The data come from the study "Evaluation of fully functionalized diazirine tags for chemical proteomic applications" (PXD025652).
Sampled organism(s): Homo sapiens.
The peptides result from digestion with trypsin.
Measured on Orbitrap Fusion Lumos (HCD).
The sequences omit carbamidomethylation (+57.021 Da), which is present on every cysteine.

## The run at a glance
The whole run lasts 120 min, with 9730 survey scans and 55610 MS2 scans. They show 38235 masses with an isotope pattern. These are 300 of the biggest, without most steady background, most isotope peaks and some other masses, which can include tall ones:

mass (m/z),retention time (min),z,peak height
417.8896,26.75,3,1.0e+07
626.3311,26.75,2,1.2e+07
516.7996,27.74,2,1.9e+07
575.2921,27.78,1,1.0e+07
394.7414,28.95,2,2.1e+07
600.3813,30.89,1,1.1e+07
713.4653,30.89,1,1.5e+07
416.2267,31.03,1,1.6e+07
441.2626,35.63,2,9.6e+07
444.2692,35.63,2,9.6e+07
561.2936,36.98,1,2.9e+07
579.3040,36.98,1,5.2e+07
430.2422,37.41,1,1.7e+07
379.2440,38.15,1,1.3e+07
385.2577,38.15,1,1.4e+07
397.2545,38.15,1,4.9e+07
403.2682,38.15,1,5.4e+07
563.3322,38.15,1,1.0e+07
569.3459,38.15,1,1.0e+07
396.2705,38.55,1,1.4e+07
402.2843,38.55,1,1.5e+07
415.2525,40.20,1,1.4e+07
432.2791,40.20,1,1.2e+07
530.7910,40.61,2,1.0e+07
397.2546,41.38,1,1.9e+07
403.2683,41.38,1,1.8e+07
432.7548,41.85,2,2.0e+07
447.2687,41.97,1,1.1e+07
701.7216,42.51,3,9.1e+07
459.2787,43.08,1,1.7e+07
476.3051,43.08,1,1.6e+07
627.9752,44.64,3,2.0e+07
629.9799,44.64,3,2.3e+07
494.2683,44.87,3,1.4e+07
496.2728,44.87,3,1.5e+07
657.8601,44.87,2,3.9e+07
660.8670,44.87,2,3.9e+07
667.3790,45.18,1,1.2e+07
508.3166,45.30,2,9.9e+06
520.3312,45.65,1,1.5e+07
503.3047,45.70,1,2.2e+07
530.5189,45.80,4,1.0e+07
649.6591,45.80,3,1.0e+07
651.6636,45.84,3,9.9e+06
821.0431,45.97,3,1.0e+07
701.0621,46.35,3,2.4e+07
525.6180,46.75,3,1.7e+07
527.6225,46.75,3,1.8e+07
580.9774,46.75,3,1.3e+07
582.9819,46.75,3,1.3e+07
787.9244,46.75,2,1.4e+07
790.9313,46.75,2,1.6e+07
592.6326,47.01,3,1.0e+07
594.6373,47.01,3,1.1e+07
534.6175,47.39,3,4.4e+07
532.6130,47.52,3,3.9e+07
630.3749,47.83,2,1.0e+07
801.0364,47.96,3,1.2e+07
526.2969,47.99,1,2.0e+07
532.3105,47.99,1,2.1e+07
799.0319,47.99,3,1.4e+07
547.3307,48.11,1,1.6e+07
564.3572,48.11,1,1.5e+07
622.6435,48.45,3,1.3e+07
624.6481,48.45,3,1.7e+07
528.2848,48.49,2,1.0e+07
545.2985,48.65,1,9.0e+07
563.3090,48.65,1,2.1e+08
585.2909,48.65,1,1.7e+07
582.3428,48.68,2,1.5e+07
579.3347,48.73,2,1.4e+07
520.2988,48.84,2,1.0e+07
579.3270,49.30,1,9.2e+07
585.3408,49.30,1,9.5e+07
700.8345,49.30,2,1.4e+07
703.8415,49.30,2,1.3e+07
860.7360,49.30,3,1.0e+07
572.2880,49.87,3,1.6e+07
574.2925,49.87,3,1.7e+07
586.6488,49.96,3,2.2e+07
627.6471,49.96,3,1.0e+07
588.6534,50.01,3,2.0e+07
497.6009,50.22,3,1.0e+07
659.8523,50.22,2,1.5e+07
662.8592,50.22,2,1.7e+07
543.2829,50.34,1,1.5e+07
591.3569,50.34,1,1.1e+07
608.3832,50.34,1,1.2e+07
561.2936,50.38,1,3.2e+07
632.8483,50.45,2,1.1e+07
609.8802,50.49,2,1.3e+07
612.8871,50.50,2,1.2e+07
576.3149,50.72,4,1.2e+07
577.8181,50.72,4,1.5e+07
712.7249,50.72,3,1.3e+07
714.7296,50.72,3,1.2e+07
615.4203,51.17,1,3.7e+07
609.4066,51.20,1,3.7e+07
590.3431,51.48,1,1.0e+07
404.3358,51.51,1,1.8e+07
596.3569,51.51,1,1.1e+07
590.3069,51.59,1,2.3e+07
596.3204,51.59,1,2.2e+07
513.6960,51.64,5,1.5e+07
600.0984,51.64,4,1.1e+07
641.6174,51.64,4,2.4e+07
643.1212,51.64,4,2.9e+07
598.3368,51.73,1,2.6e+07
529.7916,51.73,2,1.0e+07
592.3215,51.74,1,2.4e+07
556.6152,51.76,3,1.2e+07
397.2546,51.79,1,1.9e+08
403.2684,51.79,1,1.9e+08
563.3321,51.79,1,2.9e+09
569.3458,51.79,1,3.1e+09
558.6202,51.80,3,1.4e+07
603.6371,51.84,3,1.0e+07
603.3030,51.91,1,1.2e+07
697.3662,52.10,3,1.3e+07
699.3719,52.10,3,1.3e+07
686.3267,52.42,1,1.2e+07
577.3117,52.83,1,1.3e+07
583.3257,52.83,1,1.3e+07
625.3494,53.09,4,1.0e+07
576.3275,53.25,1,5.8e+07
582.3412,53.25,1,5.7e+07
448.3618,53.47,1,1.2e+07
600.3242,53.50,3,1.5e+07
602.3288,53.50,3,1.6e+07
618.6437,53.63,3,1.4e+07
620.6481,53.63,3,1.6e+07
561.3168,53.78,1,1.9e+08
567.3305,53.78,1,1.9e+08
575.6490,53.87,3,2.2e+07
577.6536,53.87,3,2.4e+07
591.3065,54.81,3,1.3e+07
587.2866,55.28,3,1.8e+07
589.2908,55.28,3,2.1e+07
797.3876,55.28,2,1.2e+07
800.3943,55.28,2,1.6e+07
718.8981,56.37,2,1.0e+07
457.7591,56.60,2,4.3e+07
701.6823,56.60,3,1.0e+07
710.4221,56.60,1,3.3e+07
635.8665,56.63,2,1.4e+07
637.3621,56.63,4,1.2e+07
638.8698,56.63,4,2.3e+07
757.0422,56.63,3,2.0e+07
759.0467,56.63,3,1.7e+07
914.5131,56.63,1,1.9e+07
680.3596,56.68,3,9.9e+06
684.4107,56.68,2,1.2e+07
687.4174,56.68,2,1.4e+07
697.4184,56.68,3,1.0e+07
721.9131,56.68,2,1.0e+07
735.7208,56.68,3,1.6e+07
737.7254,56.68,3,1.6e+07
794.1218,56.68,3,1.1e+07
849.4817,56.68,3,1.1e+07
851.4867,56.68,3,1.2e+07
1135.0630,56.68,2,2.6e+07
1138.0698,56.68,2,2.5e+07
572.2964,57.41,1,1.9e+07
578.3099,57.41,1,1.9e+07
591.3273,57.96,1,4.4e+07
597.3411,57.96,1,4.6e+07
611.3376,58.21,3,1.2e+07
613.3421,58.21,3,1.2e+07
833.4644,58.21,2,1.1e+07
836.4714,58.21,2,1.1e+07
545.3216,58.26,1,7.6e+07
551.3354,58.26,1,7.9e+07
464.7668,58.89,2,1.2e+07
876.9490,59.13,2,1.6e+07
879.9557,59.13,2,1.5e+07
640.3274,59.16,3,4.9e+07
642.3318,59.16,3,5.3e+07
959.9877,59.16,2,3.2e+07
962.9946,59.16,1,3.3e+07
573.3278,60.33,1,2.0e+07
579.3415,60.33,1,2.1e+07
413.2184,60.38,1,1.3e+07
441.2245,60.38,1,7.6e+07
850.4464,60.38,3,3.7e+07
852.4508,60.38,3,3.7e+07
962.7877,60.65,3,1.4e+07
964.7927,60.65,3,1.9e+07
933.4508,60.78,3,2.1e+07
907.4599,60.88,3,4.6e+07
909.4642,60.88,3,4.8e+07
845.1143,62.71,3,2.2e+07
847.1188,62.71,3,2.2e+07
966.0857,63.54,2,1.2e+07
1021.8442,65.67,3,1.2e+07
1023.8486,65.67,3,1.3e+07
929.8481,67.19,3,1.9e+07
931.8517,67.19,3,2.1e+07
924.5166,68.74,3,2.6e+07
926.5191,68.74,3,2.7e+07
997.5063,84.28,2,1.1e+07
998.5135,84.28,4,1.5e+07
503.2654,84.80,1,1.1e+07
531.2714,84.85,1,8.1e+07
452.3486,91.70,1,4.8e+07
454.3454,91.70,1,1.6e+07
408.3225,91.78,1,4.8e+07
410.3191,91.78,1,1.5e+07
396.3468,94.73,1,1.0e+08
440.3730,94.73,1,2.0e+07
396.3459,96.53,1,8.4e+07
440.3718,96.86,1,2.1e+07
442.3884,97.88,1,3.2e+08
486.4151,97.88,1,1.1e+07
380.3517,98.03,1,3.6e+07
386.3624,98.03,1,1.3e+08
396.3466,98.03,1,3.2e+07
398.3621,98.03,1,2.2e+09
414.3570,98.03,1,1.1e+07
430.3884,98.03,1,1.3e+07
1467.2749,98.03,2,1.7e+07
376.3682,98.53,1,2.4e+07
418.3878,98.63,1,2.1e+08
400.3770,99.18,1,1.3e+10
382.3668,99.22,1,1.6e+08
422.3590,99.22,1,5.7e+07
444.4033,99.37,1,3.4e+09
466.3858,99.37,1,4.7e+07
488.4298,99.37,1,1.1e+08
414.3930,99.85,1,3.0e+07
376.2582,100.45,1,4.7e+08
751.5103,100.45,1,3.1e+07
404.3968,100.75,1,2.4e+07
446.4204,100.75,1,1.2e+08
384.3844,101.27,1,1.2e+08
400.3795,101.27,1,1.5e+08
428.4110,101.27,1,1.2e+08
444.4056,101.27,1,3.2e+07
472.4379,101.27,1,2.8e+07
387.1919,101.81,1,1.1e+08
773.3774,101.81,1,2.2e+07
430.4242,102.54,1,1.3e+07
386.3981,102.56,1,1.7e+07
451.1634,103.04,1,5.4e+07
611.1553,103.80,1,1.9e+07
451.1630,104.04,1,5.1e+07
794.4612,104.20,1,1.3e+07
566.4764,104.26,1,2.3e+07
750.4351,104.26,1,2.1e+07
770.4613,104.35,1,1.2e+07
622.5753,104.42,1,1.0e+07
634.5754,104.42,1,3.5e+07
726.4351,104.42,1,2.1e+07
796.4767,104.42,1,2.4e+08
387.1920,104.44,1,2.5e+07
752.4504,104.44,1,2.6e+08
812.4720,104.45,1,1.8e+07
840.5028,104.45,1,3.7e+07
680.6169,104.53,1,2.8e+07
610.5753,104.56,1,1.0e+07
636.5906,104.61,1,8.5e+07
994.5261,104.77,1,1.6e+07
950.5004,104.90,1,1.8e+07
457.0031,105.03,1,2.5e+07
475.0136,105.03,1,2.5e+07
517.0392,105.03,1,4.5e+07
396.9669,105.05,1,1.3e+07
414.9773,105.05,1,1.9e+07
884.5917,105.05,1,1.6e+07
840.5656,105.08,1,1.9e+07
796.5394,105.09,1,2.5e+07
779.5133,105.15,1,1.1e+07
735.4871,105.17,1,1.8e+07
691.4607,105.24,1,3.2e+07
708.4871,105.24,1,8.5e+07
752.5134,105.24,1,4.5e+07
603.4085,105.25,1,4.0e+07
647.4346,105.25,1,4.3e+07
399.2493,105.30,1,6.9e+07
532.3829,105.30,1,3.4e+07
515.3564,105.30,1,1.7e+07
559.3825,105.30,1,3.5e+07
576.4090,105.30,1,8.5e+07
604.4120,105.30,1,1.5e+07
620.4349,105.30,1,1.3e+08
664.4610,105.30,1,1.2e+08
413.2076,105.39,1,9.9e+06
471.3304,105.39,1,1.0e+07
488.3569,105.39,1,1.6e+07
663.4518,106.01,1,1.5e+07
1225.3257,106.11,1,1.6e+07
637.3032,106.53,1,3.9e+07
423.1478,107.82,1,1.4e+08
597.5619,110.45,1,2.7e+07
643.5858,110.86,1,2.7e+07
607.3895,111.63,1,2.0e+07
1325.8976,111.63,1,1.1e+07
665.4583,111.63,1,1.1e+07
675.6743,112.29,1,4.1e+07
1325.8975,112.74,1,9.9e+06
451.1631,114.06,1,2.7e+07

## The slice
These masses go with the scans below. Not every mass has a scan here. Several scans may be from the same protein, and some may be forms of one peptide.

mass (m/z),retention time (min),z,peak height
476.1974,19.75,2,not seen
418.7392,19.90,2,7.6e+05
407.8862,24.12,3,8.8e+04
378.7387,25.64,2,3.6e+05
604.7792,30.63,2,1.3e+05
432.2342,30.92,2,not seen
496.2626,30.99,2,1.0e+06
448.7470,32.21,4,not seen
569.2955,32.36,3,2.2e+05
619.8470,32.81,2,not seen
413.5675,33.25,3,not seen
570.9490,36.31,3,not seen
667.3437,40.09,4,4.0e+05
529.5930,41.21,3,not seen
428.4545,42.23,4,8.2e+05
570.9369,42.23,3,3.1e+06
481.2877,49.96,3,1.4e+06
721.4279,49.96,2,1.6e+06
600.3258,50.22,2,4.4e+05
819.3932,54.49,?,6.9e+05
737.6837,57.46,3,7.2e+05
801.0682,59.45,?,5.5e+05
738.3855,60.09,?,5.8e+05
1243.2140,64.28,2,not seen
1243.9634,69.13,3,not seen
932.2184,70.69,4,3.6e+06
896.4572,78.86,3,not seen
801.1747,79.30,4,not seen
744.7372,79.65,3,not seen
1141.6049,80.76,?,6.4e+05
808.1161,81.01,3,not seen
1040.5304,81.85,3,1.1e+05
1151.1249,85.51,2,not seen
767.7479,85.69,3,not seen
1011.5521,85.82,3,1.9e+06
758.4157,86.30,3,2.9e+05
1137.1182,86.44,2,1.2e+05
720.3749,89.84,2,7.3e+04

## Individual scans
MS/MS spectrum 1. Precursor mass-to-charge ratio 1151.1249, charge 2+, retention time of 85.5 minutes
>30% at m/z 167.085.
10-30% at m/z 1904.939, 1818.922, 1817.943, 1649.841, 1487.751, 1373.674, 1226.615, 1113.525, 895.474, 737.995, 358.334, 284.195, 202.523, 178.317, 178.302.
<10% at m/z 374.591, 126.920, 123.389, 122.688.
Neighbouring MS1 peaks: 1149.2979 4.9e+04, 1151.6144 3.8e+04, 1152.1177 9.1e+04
Explained peaks: 284.20 -> b3+, 895.47 -> y7+, 1113.53 -> y8+, 1226.62 -> y9+, 1373.67 -> y10+, 1649.84 -> y12+, 1817.94 -> y14+, 1904.94 -> y15+
Best match: LGLISPAYLFLW(diox)PEAFLYR, low, 40%; alternatively something unlisted, low, 60%

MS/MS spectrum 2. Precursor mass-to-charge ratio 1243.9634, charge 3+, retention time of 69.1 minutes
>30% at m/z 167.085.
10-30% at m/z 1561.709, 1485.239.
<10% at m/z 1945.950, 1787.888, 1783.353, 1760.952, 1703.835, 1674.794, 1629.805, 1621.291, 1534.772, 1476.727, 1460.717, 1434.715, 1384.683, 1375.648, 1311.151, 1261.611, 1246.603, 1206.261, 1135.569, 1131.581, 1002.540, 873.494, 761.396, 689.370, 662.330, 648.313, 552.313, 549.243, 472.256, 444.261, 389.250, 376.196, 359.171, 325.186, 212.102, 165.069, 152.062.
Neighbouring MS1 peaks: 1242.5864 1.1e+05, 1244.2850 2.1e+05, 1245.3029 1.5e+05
Explained peaks: 212.10 -> PN internal, 325.19 -> b3+, 359.17 -> PNF internal, 389.25 -> y3+, 444.26 -> a4+, 472.26 -> b4+, 549.24 -> PNFW(kyn) internal, 552.31 -> y4+, 648.31 -> PNFW(kyn)V internal, 662.33 -> b5+, 689.37 -> y5+, 761.40 -> b6+, 873.49 -> y7+, 1002.54 -> y8+, 1131.58 -> y9+, 1135.57 -> y20++, 1206.26 -> y31+++, 1246.60 -> y10+, 1375.65 -> y11+, 1434.72 -> y25++, 1460.72 -> b12+, 1476.73 -> y26-NH3++, 1485.24 -> y26++, 1534.77 -> y27++, 1561.71 -> y13+, 1621.29 -> y28-NH3++, 1629.81 -> y28++, 1674.79 -> y14+, 1787.89 -> y15+, 1945.95 -> y17+
Best match: IPNFW(kyn)VTTFVNHPQVSALLGEEDEEALHYLTR, high, 90%

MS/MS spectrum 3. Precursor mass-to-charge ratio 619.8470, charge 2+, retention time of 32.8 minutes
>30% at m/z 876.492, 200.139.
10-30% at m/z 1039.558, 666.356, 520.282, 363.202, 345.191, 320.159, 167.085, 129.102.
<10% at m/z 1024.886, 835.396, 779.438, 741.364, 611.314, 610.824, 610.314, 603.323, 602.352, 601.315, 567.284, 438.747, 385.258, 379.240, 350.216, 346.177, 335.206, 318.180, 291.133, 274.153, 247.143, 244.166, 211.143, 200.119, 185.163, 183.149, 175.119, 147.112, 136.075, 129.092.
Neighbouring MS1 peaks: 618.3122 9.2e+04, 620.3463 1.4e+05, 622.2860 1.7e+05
Explained peaks: 136.08 -> imm Y, 175.12 -> y1+, 183.15 -> PI-CO internal, 200.14 -> b2+, 211.14 -> PI internal, 320.16 -> VGY internal, 335.21 -> a3+, 345.19 -> b3-H2O+, 346.18 -> b3-NH3+, 363.20 -> b3+, 438.75 -> y8++, 520.28 -> y9++, 567.28 -> y5+, 666.36 -> y6+, 779.44 -> y7+, 876.49 -> y8+, 1039.56 -> y9+
Best match: AKYPIVGYTAR, very high, 99%

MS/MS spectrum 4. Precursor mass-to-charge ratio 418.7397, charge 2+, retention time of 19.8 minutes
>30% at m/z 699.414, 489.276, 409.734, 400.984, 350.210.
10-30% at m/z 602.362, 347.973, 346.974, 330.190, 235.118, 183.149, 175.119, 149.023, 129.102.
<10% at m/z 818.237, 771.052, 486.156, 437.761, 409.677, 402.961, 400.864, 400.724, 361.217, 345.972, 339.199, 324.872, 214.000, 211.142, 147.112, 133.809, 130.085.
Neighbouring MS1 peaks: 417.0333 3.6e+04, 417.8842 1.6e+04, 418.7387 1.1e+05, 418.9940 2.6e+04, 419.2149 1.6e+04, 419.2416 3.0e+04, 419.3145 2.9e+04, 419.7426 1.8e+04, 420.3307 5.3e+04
Explained peaks: 175.12 -> y1+, 183.15 -> PI-CO internal, 211.14 -> PI internal, 235.12 -> b2+, 330.19 -> b3-H2O+, 339.20 -> PIQ internal, 350.21 -> y6++, 361.22 -> y3+, 409.73 -> p-H2O++, 489.28 -> y4+, 602.36 -> y5+, 699.41 -> y6+
Best match: HPIQVSR, high, 95%

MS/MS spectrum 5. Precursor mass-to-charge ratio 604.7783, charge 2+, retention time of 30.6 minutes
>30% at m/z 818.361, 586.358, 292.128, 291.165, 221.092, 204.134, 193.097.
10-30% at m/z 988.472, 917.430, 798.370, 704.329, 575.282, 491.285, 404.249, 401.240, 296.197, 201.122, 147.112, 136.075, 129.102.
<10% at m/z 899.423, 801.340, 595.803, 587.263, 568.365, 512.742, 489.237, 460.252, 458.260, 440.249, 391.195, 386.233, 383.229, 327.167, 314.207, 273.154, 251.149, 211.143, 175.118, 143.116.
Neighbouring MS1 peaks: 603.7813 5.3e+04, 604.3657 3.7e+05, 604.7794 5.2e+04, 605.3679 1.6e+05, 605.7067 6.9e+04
Explained peaks: 136.08 -> imm Y, 175.12 -> y1+, 193.10 -> a2+, 221.09 -> b2+, 292.13 -> b3+, 391.20 -> b4+, 460.25 -> y4+, 575.28 -> y5+, 704.33 -> y6+, 801.34 -> y7-NH3+, 818.36 -> y7+, 899.42 -> y8-H2O+, 917.43 -> y8+, 988.47 -> y9+
Best match: GYAVNEDDVAR, very high, 99%

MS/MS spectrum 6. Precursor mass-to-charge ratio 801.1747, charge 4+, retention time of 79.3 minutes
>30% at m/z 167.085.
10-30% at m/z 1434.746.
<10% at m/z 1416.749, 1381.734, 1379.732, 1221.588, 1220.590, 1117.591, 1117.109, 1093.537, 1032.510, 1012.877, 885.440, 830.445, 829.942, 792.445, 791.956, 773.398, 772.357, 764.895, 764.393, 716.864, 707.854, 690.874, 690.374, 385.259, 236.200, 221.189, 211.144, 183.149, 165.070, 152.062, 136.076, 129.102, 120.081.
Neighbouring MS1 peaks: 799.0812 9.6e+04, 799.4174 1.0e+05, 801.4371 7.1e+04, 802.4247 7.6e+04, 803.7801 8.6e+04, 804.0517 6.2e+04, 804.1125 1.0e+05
Explained peaks: 120.08 -> imm F, 129.10 -> y1-H2O+, 136.08 -> imm Y, 707.85 -> b13-H2O++, 716.86 -> b13++, 772.36 -> y6+, 829.94 -> b15++, 830.45 -> b15++ isotope, 885.44 -> y7+, 1032.51 -> y8+, 1220.59 -> y10+, 1221.59 -> y10+ isotope
Best match: TPAIIYSVHTM(ox)TTLIPILSTFLFEDFSK, high, 90%

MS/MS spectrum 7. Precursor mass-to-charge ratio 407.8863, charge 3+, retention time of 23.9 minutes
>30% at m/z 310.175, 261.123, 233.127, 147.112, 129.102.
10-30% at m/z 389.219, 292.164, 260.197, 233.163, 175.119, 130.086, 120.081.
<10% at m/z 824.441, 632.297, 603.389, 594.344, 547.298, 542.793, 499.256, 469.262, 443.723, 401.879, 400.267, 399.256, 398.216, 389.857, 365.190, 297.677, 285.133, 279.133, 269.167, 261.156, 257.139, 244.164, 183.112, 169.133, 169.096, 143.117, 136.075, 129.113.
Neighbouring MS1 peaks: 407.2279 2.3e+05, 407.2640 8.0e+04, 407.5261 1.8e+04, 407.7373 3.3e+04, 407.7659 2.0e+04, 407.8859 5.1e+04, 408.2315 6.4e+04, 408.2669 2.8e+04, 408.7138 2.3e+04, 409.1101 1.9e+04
Explained peaks: 120.08 -> imm F, 129.10 -> y1-H2O+, 129.11 -> imm R, 130.09 -> y1-NH3+, 147.11 -> y1+, 244.16 -> y2+, 257.14 -> a2+, 269.17 -> y4++, 285.13 -> b2+, 297.68 -> y5++, 398.22 -> b3+, 400.27 -> y3+, 401.88 -> p-H2O+++, 469.26 -> y8++, 499.26 -> b4+, 542.79 -> y9++, 594.34 -> y5+, 824.44 -> y7+
Best match: HFLTEGHRPK, very high, 99%

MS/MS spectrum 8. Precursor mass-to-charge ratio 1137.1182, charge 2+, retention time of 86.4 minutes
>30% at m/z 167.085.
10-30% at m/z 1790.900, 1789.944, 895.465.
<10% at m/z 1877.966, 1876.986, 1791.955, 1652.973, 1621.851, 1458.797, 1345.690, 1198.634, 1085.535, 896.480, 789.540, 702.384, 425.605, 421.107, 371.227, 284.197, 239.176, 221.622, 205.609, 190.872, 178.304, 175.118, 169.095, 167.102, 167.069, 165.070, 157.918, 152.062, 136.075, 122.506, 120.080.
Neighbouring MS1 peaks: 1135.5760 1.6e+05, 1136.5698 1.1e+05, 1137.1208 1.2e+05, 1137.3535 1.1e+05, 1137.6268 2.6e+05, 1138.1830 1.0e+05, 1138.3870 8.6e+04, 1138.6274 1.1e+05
Explained peaks: 120.08 -> imm F, 136.08 -> imm Y, 175.12 -> y1+, 284.20 -> b3+, 371.23 -> GLIS internal, 895.47 -> y7+, 1085.54 -> y8+, 1198.63 -> y9+, 1345.69 -> y10+, 1458.80 -> y11+, 1621.85 -> y12+, 1789.94 -> y14+, 1876.99 -> y15+
Best match: LGLISPAYLFLW(kyn)PEAFLYR, high, 90%

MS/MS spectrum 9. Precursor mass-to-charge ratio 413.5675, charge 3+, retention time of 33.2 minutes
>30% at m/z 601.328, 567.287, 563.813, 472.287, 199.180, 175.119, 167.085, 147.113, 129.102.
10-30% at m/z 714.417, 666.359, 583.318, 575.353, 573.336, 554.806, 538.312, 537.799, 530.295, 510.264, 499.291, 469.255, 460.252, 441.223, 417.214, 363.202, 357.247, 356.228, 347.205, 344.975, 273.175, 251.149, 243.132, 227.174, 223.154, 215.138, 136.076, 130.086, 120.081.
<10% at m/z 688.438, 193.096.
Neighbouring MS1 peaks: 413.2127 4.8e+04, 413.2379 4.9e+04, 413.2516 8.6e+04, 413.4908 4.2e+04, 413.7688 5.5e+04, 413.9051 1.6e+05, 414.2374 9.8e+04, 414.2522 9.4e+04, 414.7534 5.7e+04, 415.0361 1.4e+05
Same neutral mass as scan 3, at another charge and at about the same time. Recurring here: that scan's b3+, y1+, y5+ and y6+.
Explained peaks: 136.08 -> imm Y, 175.12 -> y1+, 347.21 -> y3+, 363.20 -> b3+, 460.25 -> b4+, 510.26 -> y4+, 530.30 -> PIVGY internal, 567.29 -> y5+, 573.34 -> b5+, 666.36 -> y6+
Best match: AKYPIVGYTAR, very high, 99%

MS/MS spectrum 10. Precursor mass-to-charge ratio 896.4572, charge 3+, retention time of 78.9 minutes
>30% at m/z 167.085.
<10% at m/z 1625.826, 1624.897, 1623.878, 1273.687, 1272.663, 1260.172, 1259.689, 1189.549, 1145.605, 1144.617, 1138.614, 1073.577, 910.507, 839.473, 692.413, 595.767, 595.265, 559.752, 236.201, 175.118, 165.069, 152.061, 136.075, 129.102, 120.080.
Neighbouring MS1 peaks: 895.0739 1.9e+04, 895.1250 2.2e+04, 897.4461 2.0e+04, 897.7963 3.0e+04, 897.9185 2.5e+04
Explained peaks: 120.08 -> imm F, 136.08 -> imm Y, 175.12 -> y1+, 559.75 -> b11++, 595.27 -> b12++, 595.77 -> b12++ isotope, 692.41 -> y5+, 839.47 -> y6+, 910.51 -> y7+, 1073.58 -> y8+, 1144.62 -> y9+, 1189.55 -> b12+, 1272.66 -> y10+
Best match: TSEHM(ox)AAAGVFALLQAYAFLQYLR, high, 90%

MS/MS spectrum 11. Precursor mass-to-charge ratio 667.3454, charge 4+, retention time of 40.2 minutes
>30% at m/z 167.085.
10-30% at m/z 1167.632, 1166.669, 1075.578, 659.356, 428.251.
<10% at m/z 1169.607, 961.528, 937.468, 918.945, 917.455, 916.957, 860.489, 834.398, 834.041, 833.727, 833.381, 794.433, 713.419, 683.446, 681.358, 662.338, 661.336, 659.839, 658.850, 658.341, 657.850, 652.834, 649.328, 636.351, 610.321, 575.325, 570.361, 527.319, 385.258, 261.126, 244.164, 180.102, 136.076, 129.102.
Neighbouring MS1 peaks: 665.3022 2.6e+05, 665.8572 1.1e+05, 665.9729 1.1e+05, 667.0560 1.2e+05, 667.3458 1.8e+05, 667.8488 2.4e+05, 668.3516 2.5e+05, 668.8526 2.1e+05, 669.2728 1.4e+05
Explained peaks: 129.10 -> y1-H2O+, 570.36 -> b6+, 610.32 -> y6+, 681.36 -> y7+, 683.45 -> b7+
Best match: KGAIVTISSGSCCKPTPQLAAFSASK, low, 60%; alternatively something unlisted, low, 40%

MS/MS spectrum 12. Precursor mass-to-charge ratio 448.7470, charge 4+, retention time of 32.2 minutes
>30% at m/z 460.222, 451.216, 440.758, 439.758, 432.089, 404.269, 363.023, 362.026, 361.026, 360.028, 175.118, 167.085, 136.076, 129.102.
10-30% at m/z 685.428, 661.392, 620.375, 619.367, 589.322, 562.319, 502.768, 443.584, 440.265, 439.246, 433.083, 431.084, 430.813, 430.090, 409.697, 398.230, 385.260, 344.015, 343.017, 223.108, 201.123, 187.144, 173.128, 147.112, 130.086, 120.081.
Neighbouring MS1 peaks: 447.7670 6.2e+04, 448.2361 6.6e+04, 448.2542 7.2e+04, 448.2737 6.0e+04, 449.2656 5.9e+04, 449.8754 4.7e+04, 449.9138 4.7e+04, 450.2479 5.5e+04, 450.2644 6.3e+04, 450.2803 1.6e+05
Explained peaks: 129.10 -> y1-H2O+, 130.09 -> y1-NH3+, 147.11 -> y1+, 409.70 -> b7++, 451.22 -> b8-H2O++, 460.22 -> b8++, 562.32 -> y5+, 661.39 -> y6+
Best match: HLQTHSNTIVVSLQSK, high, 90%

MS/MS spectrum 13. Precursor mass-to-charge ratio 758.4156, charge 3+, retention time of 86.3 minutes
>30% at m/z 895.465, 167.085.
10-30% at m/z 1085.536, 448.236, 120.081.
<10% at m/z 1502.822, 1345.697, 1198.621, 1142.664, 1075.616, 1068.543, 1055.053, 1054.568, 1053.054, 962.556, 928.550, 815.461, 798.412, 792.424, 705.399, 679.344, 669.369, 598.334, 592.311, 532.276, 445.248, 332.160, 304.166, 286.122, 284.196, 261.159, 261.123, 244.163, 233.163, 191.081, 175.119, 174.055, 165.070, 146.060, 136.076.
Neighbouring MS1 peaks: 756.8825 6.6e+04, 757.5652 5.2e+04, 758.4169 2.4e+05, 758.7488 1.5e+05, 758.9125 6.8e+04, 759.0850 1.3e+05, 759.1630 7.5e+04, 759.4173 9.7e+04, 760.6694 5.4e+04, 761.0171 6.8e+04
Same neutral mass as scan 8, at another charge and at about the same time. The peaks in common include that scan's b3+, y1+, y7+, y8+, y9+ and y10+.
Explained peaks: 120.08 -> imm F, 136.08 -> imm Y, 175.12 -> y1+, 233.16 -> LF-CO internal, 261.16 -> LF internal, 284.20 -> b3+, 304.17 -> LW(kyn) internal, 332.16 -> PAY internal, 448.24 -> y7++, 592.31 -> PAYLF internal, 598.33 -> y4+, 669.37 -> y5+, 705.40 -> PAYLFL internal, 798.41 -> y6+, 815.46 -> b8+, 895.47 -> y7+, 928.55 -> b9+, 1075.62 -> b10+, 1085.54 -> y8+, 1198.62 -> y9+, 1345.70 -> y10+
Best match: LGLISPAYLFLW(kyn)PEAFLYR, high, 90%

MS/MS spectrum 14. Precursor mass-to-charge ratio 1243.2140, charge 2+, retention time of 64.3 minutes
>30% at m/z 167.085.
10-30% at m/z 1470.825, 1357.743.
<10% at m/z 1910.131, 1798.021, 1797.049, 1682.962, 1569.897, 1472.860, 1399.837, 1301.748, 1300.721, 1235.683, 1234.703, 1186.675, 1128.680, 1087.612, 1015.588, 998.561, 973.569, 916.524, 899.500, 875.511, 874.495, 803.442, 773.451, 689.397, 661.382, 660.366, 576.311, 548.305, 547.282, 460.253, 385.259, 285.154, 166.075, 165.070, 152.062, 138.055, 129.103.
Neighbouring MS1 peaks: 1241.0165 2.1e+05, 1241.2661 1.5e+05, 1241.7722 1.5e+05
Explained peaks: 129.10 -> y1-H2O+, 285.15 -> NGL internal, 460.25 -> y4+, 547.28 -> y5+, 576.31 -> b5+, 660.37 -> y6+, 689.40 -> b6+, 773.45 -> y7+, 803.44 -> b7+, 874.50 -> y8+, 899.50 -> b8-NH3+, 916.52 -> b8+, 973.57 -> y9+, 998.56 -> b9-NH3+, 1015.59 -> b9+, 1087.61 -> y10+, 1128.68 -> b10+, 1186.68 -> y11+, 1234.70 -> p-NH3++, 1300.72 -> y12+, 1357.74 -> y13+, 1470.83 -> y14+, 1569.90 -> y15+, 1682.96 -> y16+, 1797.05 -> y17+, 1910.13 -> y18+
Best match: KNGLYLNLVLGNVNVTLLSNQAK, very high, 99%

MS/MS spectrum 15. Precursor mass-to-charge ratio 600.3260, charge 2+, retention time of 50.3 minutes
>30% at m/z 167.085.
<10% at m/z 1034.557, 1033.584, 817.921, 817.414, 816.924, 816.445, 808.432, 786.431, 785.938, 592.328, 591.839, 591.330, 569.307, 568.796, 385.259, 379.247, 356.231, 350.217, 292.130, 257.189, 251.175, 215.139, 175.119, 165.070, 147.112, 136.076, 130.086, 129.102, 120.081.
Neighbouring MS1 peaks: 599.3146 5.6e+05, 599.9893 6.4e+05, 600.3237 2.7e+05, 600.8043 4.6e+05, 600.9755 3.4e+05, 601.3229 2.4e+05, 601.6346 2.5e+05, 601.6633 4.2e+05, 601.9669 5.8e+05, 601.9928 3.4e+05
Explained peaks: -
Best match: unknown

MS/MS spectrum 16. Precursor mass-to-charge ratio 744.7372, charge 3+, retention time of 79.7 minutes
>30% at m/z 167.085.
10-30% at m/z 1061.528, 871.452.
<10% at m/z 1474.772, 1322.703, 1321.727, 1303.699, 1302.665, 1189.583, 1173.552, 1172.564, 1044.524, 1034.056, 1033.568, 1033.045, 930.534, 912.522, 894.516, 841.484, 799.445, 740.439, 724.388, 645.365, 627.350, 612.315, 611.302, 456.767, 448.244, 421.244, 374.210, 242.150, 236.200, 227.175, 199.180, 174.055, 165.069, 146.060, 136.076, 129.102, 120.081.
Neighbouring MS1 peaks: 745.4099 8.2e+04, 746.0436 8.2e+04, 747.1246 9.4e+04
Explained peaks: 120.08 -> imm F, 129.10 -> y1-H2O+, 136.08 -> imm Y, 199.18 -> a2+, 227.18 -> b2+, 374.21 -> b3+, 448.24 -> y4+, 611.30 -> y5+, 627.35 -> b6-H2O+, 645.37 -> b6+, 724.39 -> y6+, 740.44 -> b7-H2O+, 841.48 -> b8-H2O+, 871.45 -> y7+, 912.52 -> b9-H2O+, 930.53 -> b9+, 1061.53 -> y8+, 1172.56 -> y9-NH3+, 1189.58 -> y9+, 1302.67 -> y10+, 1474.77 -> y12+
Best match: IIM(ox)IGTLTALQW(kyn)FIYDSVK, high, 90%

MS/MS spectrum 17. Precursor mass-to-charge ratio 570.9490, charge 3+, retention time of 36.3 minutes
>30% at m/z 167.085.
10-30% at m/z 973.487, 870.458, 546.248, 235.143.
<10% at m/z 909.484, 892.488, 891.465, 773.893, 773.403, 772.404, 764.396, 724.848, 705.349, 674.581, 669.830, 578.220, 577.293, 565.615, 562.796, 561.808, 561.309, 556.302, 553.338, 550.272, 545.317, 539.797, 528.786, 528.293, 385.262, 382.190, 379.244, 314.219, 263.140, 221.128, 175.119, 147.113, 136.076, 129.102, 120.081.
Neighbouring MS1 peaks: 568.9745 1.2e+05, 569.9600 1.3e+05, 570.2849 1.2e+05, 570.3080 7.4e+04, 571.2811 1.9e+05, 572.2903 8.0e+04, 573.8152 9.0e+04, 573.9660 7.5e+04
Explained peaks: 120.08 -> imm F, 136.08 -> imm Y, 175.12 -> y1+, 235.14 -> a2+, 263.14 -> b2+, 724.85 -> y13++, 773.40 -> y6+, 870.46 -> y7+
Best match: YVATSM(ox)TAPSNFLHR, low, 50%; alternatively something unlisted, low, 50%

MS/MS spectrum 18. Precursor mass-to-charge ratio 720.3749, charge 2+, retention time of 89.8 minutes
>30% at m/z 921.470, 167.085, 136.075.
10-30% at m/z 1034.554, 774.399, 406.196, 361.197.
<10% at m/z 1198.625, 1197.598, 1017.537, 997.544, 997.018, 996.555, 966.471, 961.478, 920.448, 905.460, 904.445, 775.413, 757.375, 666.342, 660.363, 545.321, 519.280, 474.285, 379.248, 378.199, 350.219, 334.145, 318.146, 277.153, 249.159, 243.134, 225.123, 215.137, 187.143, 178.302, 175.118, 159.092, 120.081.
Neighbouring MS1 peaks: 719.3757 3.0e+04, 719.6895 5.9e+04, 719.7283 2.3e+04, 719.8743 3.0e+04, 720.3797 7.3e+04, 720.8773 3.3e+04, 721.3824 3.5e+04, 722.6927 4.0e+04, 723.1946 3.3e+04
Explained peaks: 120.08 -> imm F, 136.08 -> imm Y, 159.09 -> imm W, 175.12 -> y1+, 215.14 -> a2+, 225.12 -> b2-H2O+, 243.13 -> b2+, 249.16 -> LY-CO internal, 277.15 -> LY internal, 361.20 -> y2+, 378.20 -> a3+, 406.20 -> b3+, 474.29 -> y3+, 519.28 -> b4+, 660.36 -> y4+, 666.34 -> b5+, 757.38 -> y5-NH3+, 774.40 -> y5+, 904.45 -> y6-NH3+, 921.47 -> y6+, 966.47 -> b7+, 1017.54 -> y7-NH3+, 1034.55 -> y7+
Best match: (fo)-TLYLFNWIWR, high, 90%

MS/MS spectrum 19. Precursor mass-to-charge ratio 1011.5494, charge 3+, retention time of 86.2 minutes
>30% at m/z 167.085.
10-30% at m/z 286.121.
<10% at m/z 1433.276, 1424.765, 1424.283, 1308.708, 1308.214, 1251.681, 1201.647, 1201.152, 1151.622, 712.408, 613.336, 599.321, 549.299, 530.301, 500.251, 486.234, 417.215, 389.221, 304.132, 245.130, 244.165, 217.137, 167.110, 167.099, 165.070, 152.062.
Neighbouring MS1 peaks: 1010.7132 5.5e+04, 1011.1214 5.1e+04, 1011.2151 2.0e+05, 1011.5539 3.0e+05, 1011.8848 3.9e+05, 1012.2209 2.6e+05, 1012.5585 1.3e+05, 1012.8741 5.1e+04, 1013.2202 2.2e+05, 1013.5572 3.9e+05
Explained peaks: 244.17 -> y2+, 549.30 -> y5+, 1308.71 -> y12+
Best match: LLYRATMILTVGGTAYAIYELAVASFPK, low, 60%; alternatively something unlisted, low, 40%

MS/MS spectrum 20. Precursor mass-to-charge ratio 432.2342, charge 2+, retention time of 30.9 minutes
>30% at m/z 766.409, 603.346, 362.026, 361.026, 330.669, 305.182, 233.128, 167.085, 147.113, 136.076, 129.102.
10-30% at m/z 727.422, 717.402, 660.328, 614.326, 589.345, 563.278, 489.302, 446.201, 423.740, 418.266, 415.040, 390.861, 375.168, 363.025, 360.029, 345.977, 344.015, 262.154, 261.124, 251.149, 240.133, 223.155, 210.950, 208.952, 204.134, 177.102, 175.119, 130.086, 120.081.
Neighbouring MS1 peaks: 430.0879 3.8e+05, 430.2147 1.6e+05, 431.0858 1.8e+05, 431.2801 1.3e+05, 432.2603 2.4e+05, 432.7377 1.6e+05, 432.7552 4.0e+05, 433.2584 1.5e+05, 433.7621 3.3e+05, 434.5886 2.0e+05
Explained peaks: 129.10 -> y1-H2O+, 130.09 -> y1-NH3+, 136.08 -> imm Y, 147.11 -> y1+, 204.13 -> y2+, 233.13 -> a2+, 261.12 -> b2+, 305.18 -> y3+, 375.17 -> b3+, 418.27 -> y4+, 446.20 -> b4+, 489.30 -> y5+, 603.35 -> y6+, 660.33 -> b6+, 766.41 -> y7+
Best match: PYNALTGK, very high, 99%

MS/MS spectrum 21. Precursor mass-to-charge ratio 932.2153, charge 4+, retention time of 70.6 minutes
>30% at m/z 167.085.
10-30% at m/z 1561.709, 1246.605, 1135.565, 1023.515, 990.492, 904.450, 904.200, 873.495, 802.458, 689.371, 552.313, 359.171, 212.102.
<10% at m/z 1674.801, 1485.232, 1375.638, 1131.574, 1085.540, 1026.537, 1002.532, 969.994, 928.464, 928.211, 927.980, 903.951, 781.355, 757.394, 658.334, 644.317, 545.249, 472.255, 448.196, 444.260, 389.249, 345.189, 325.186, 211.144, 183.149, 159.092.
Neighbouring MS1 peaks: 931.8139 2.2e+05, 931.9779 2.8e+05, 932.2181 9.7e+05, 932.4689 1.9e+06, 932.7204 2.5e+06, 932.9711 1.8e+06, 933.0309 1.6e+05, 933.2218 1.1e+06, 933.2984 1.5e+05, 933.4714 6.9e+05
Against scan 2, this peptide measures about 4.04 Da lighter. The peaks in common include scan 2's y8+, y9+, y10+, y11+, y13+, y14+, y20++ and y26++.
Explained peaks: 159.09 -> imm W, 183.15 -> a2+, 211.14 -> b2+, 212.10 -> PN internal, 325.19 -> b3+, 345.19 -> y5++, 359.17 -> PNF internal, 389.25 -> y3+, 444.26 -> a4+, 448.20 -> NFW internal, 472.26 -> b4+, 545.25 -> PNFW internal, 552.31 -> y4+, 644.32 -> PNFWV internal, 658.33 -> b5+, 689.37 -> y5+, 757.39 -> b6+, 781.36 -> y13++, 802.46 -> y6+, 873.50 -> y7+, 903.95 -> y31++++, 904.20 -> y31++++ isotope, 904.45 -> y31++++ 2nd isotope, 969.99 -> b17++, 990.49 -> y26+++, 1002.53 -> y8+, 1023.52 -> y27+++, 1026.54 -> b18++, 1085.54 -> y28+++, 1131.57 -> y9+, 1135.57 -> y20++, 1246.61 -> y10+, 1375.64 -> y11+, 1485.23 -> y26++, 1561.71 -> y13+, 1674.80 -> y14+
Best match: IPNFWVTTFVNHPQVSALLGEEDEEALHYLTR, very high, 99%

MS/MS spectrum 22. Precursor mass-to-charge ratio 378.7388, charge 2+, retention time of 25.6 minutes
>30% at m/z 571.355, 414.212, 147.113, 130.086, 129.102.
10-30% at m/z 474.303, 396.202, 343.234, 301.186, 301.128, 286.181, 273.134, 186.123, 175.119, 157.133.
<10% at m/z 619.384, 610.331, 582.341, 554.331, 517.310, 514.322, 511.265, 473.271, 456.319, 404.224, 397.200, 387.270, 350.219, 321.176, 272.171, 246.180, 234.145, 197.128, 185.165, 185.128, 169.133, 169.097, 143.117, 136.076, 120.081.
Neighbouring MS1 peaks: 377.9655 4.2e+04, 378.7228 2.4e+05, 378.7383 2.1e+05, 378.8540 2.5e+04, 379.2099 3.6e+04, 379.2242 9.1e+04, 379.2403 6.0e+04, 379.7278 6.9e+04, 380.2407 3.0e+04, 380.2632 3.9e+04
Explained peaks: 169.10 -> b2-NH3+, 175.12 -> y1+, 186.12 -> b2+, 286.18 -> y5++, 387.27 -> y3+, 474.30 -> y4+, 554.33 -> y5-NH3+, 571.36 -> y5+
Best match: GKPSLVR, high, 90%

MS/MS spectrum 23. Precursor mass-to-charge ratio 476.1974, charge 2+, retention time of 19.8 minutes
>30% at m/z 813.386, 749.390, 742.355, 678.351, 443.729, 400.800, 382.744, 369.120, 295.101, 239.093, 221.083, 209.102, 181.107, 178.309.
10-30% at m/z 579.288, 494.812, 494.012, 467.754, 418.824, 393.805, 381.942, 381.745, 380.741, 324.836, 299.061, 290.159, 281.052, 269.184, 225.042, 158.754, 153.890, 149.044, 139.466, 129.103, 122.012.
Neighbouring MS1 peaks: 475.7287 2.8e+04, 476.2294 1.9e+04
Explained peaks: 129.10 -> y1-H2O+, 579.29 -> y5+
Best match: CPDGEVM(ox)K, low, 60%; alternatively something unlisted, low, 40%

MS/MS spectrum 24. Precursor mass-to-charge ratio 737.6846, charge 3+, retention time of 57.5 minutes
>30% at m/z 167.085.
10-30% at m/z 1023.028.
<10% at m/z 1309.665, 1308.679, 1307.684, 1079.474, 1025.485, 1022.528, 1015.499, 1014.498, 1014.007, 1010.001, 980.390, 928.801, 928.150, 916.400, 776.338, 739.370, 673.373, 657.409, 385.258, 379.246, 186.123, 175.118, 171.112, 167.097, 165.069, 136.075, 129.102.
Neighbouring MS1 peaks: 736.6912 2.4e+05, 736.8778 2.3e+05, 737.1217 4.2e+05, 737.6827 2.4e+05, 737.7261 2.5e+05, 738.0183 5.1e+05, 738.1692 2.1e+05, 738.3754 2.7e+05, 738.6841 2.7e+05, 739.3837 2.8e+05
Explained peaks: 136.08 -> imm Y, 171.11 -> b2+, 175.12 -> y1+, 673.37 -> b7+, 776.34 -> y6+, 916.40 -> y8-CH4SO+, 980.39 -> y8+, 1014.50 -> b11-NH3+, 1079.47 -> y9+
Best match: VAAQGFVVGAMTVGM(ox)GYSMYR, high, 85%; alternatively something unlisted, very low, 15%

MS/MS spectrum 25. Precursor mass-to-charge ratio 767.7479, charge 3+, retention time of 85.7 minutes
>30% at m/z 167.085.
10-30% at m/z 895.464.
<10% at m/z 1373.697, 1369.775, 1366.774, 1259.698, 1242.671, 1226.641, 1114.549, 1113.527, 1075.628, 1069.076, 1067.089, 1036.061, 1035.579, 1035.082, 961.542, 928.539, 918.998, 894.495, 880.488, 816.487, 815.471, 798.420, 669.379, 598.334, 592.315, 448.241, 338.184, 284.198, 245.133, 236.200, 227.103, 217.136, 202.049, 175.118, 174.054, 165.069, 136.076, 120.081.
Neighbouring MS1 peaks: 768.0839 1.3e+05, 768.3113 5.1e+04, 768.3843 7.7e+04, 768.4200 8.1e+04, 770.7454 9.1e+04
Relative to scan 13, the neutral mass is about 28.00 Da heavier. Recurring here: that scan's b9+, b10+, y1+, y4+, y5+, y6+, y7+ and y7++. Shifted by that mass: scan 13's y8+ to 1113.53, y9+ to 1226.64, y10+ to 1373.70.
Explained peaks: 120.08 -> imm F, 136.08 -> imm Y, 175.12 -> y1+, 284.20 -> b3+, 338.18 -> y2+, 448.24 -> y7++, 592.32 -> LFLW(diox) internal, 598.33 -> y4+, 669.38 -> y5+, 798.42 -> y6+, 815.47 -> b8+, 895.46 -> y7+, 928.54 -> b9+, 1075.63 -> b10+, 1113.53 -> y8+, 1226.64 -> y9+, 1373.70 -> y10+
Best match: LGLISPAYLFLW(diox)PEAFLYR, high, 90%

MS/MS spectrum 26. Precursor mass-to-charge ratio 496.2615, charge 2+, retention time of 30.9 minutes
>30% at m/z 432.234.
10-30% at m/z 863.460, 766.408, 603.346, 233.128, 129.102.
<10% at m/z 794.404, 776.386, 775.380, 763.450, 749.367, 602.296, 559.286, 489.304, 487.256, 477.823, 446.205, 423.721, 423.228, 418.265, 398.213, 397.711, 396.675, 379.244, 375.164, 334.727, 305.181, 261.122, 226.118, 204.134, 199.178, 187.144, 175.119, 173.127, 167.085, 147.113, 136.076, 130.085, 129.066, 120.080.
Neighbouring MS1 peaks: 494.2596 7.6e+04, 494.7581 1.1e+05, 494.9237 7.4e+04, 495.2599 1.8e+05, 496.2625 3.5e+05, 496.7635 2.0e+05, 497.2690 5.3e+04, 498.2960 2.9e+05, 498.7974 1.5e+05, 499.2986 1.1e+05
Relative to scan 20, this peptide measures about 128.05 Da heavier. Recurring here: that scan's y1+, y2+, y3+, y4+, y5+, y6+ and y7+.
Explained peaks: 129.07 -> b2+, 129.10 -> y1-H2O+, 130.09 -> y1-NH3+, 136.08 -> imm Y, 147.11 -> y1+, 204.13 -> y2+, 226.12 -> b3+, 233.13 -> PY-CO internal, 261.12 -> PY internal, 305.18 -> y3+, 375.16 -> PYN internal, 418.27 -> y4+, 423.23 -> y8-H2O++, 423.72 -> y8-NH3++, 432.23 -> y8++, 446.21 -> APYN internal, 487.26 -> p-H2O++, 489.30 -> y5+, 559.29 -> PYNAL internal, 603.35 -> y6+, 766.41 -> y7+, 863.46 -> y8+
Best match: GAPYNALTGK, very high, 99%

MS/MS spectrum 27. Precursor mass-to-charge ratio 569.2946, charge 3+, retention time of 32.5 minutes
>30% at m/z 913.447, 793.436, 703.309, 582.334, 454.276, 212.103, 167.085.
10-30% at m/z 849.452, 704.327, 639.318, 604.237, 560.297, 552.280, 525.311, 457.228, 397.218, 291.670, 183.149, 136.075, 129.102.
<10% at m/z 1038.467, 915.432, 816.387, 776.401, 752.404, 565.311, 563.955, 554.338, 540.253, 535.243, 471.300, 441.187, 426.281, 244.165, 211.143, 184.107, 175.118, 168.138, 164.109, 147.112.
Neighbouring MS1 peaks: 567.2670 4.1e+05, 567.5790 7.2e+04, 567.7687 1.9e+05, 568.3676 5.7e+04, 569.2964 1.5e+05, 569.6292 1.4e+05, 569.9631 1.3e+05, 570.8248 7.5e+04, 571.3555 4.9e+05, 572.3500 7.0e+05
Explained peaks: 129.10 -> y1-H2O+, 136.08 -> imm Y, 147.11 -> y1+, 183.15 -> PI-CO internal, 184.11 -> PN-CO internal, 211.14 -> PI internal, 212.10 -> PN internal, 291.67 -> b5++, 397.22 -> b7++, 426.28 -> a4+, 441.19 -> y3+, 454.28 -> b4+, 457.23 -> y7++, 554.34 -> a5+, 565.31 -> b5-NH3+, 582.33 -> b5+, 604.24 -> y4+, 639.32 -> y5-CH4SO+, 703.31 -> y5+, 776.40 -> b7-NH3+, 793.44 -> b7+, 816.39 -> y6+, 849.45 -> y7-CH4SO+, 913.45 -> y7+
Best match: RTPVQPNPIVYM(ox)M(ox)K, very high, 99%

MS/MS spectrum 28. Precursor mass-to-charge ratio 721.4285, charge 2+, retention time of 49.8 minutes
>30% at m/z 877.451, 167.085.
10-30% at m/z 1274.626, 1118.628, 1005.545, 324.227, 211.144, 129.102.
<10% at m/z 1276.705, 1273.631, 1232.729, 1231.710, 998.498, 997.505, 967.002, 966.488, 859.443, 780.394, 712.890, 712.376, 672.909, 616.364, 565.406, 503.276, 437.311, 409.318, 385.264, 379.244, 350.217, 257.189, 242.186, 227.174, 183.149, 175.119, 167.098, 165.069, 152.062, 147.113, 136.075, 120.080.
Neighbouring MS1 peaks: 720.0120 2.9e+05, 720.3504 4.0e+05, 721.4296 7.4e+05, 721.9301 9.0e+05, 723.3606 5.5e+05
Explained peaks: 120.08 -> imm F, 175.12 -> y1+, 183.15 -> a2+, 211.14 -> b2+, 227.17 -> LI internal, 242.19 -> LK internal, 324.23 -> b3+, 409.32 -> a4+, 437.31 -> b4+, 503.28 -> y9++, 565.41 -> b5+, 616.36 -> y11++, 780.39 -> y7+, 859.44 -> y8-H2O+, 877.45 -> y8+, 1005.55 -> y9+, 1118.63 -> y10+, 1231.71 -> y11+
Best match: PLILKPFGNSISR, very high, 99%

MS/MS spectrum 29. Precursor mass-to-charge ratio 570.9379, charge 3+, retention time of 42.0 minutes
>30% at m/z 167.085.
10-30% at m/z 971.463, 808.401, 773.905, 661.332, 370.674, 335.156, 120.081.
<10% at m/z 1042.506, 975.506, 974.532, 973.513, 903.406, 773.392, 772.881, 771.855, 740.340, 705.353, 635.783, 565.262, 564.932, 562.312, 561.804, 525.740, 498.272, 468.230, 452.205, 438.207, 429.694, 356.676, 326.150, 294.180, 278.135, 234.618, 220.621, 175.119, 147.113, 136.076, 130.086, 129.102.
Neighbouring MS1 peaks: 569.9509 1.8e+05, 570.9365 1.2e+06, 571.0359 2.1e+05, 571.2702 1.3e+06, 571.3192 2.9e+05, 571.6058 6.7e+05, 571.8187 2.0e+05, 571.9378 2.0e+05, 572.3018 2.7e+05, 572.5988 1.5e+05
Explained peaks: 120.08 -> imm F, 129.10 -> y1-H2O+, 130.09 -> y1-NH3+, 136.08 -> imm Y, 147.11 -> y1+, 234.62 -> b4++, 278.14 -> b5++, 294.18 -> y2+, 326.15 -> b6-H2O++, 335.16 -> b6++, 370.67 -> b7++, 452.21 -> b8++, 468.23 -> b4+, 498.27 -> y4+, 525.74 -> b9++, 564.93 -> p-H2O+++, 565.26 -> p-NH3+++, 635.78 -> b11++, 661.33 -> y5+, 740.34 -> b7+, 808.40 -> y6+, 903.41 -> b8+, 971.46 -> y7+, 1042.51 -> y8+
Best match: RSSHSNAYFYGFFK, very high, 99%

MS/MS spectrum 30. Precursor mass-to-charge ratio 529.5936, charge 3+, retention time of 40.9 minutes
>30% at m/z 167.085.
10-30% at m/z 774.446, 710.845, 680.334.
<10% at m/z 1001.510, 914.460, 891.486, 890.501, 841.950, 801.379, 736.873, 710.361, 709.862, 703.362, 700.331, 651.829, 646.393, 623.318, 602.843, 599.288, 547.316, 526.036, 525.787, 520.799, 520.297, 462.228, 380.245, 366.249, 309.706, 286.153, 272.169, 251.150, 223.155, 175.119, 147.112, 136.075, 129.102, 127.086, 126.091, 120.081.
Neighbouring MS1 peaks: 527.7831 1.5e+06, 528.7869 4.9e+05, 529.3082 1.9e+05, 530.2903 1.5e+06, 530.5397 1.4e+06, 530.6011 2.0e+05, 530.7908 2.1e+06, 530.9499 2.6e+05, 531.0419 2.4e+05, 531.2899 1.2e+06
Explained peaks: 120.08 -> imm F, 914.46 -> b8+, 1001.51 -> b9+
Best match: NIIISQMNSFLCF, very low, 30%; alternatively SGLHIHQQSHTGER, very low, 25%; alternatively something unlisted, low, 45%

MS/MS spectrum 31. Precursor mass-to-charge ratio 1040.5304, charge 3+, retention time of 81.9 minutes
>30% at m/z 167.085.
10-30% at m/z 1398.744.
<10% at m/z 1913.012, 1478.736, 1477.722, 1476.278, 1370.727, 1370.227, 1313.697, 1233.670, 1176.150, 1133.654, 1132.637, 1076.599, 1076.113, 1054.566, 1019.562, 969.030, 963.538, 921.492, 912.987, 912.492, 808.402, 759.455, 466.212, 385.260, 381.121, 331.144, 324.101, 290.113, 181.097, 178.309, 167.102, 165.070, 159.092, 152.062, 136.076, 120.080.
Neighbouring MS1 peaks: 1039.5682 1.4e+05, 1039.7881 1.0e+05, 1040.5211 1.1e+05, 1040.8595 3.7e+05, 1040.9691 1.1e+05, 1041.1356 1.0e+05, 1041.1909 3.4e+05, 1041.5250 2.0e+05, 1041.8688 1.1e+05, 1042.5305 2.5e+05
Explained peaks: 120.08 -> imm F, 136.08 -> imm Y, 324.10 -> b2+, 331.14 -> CGL internal, 381.12 -> b3+, 759.46 -> y7+, 912.49 -> y16++, 912.99 -> y16++ isotope, 963.54 -> y9+, 969.03 -> y17++, 1019.56 -> y18++, 1076.11 -> y19++, 1132.64 -> y20++, 1176.15 -> y21++, 1233.67 -> y22++, 1313.70 -> y23++, 1370.23 -> y24++, 1370.73 -> y24++ isotope, 1398.74 -> y25++, 1478.74 -> y26++
Best match: YCGLCDSIITIYREEGILGFFAGLVPR, very high, 99%

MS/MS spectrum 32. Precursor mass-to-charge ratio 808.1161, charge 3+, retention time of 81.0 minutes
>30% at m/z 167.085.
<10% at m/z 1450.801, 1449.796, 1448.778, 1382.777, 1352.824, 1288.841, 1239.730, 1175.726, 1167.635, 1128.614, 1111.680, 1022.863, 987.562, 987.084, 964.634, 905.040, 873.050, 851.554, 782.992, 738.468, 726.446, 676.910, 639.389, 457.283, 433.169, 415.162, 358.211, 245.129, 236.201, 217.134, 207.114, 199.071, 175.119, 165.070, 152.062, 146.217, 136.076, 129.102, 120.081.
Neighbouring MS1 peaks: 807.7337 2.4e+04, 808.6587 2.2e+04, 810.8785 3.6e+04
Explained peaks: 120.08 -> imm F, 136.08 -> imm Y, 175.12 -> y1+, 199.07 -> b2-H2O+, 433.17 -> b4-H2O+, 457.28 -> PFLV internal, 639.39 -> y5+, 676.91 -> y11++, 726.45 -> y12++, 738.47 -> y6+, 782.99 -> y13++, 851.55 -> y7+, 873.05 -> y15-CH4SO++, 905.04 -> y15++, 964.63 -> y8+, 1111.68 -> y9+, 1175.73 -> y10-CH4SO+, 1239.73 -> y10+, 1352.82 -> y11+
Best match: ESFSYPFLVLQM(ox)LLVTHILR, high, 90%

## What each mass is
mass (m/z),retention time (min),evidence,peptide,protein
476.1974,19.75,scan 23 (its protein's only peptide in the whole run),CPDGEVM(ox)K (uncertain),"CCN2, if the peptide is right (rests on one peptide)"
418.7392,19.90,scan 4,HPIQVSR,ATAD3A (or a close relative)
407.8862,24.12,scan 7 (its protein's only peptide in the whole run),HFLTEGHRPK,CERS4 (rests on one peptide)
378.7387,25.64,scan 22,GKPSLVR,ATAD3A (or a close relative)
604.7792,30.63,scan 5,GYAVNEDDVAR,CPVL
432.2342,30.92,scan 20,PYNALTGK,NENF
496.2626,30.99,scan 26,GAPYNALTGK,NENF
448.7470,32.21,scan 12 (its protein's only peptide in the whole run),HLQTHSNTIVVSLQSK,STX5 (rests on one peptide)
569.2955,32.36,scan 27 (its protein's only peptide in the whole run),RTPVQPNPIVYM(ox)M(ox)K,NDUFB10 (rests on one peptide)
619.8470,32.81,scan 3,AKYPIVGYTAR,NENF
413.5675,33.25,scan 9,AKYPIVGYTAR,NENF
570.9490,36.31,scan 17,YVATSM(ox)TAPSNFLHR (uncertain),"HSDL1, if the peptide is right"
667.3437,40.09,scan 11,KGAIVTISSGSCCKPTPQLAAFSASK (uncertain),"HSDL1, if the peptide is right"
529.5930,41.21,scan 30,NIIISQMNSFLCF (only a guess),"ZMPSTE24, if the peptide is right"
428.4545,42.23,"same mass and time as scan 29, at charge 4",RSSHSNAYFYGFFK,ZMPSTE24
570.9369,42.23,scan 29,RSSHSNAYFYGFFK,ZMPSTE24
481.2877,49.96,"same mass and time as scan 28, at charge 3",PLILKPFGNSISR,LBR
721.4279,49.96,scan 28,PLILKPFGNSISR,LBR
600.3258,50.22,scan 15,unlabelled,-
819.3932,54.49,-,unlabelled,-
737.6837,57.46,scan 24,VAAQGFVVGAMTVGM(ox)GYSMYR,HIGD1A
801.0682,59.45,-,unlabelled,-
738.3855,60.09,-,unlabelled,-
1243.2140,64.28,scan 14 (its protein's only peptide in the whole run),KNGLYLNLVLGNVNVTLLSNQAK,TMEM120B (rests on one peptide)
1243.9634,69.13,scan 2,IPNFW(kyn)VTTFVNHPQVSALLGEEDEEALHYLTR,SET
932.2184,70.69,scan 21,IPNFWVTTFVNHPQVSALLGEEDEEALHYLTR,SET
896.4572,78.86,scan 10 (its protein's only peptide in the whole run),TSEHM(ox)AAAGVFALLQAYAFLQYLR,STT3B (rests on one peptide)
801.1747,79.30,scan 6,TPAIIYSVHTM(ox)TTLIPILSTFLFEDFSK,TMEM97
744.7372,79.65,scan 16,IIM(ox)IGTLTALQW(kyn)FIYDSVK,SLC25A3
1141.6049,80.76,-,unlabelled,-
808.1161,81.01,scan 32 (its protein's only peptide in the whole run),ESFSYPFLVLQM(ox)LLVTHILR,DPY19L1 (rests on one peptide)
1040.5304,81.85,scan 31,YCGLCDSIITIYREEGILGFFAGLVPR,MTCH2
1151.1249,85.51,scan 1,LGLISPAYLFLW(diox)PEAFLYR (only a guess),"DERL1, if the peptide is right"
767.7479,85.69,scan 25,LGLISPAYLFLW(diox)PEAFLYR,DERL1
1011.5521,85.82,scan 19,LLYRATMILTVGGTAYAIYELAVASFPK (uncertain),"COX7A2, if the peptide is right"
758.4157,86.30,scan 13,LGLISPAYLFLW(kyn)PEAFLYR,DERL1
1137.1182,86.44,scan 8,LGLISPAYLFLW(kyn)PEAFLYR,DERL1
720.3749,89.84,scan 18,(fo)-TLYLFNWIWR,KDELR1

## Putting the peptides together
- Scans 3, 9, 20 and 26: 3 peptides of Neudesin (NENF, Q9UMX5). These scans cover residues 85-94 and 135-145 of its 172 residues.
- Scans 4 and 22: 2 peptides of ATPase family AAA domain-containing protein 3A (ATAD3A, Q9NVI7). These scans cover residues 280-286 and 299-305 of its 586 residues. Each could also come from a close relative.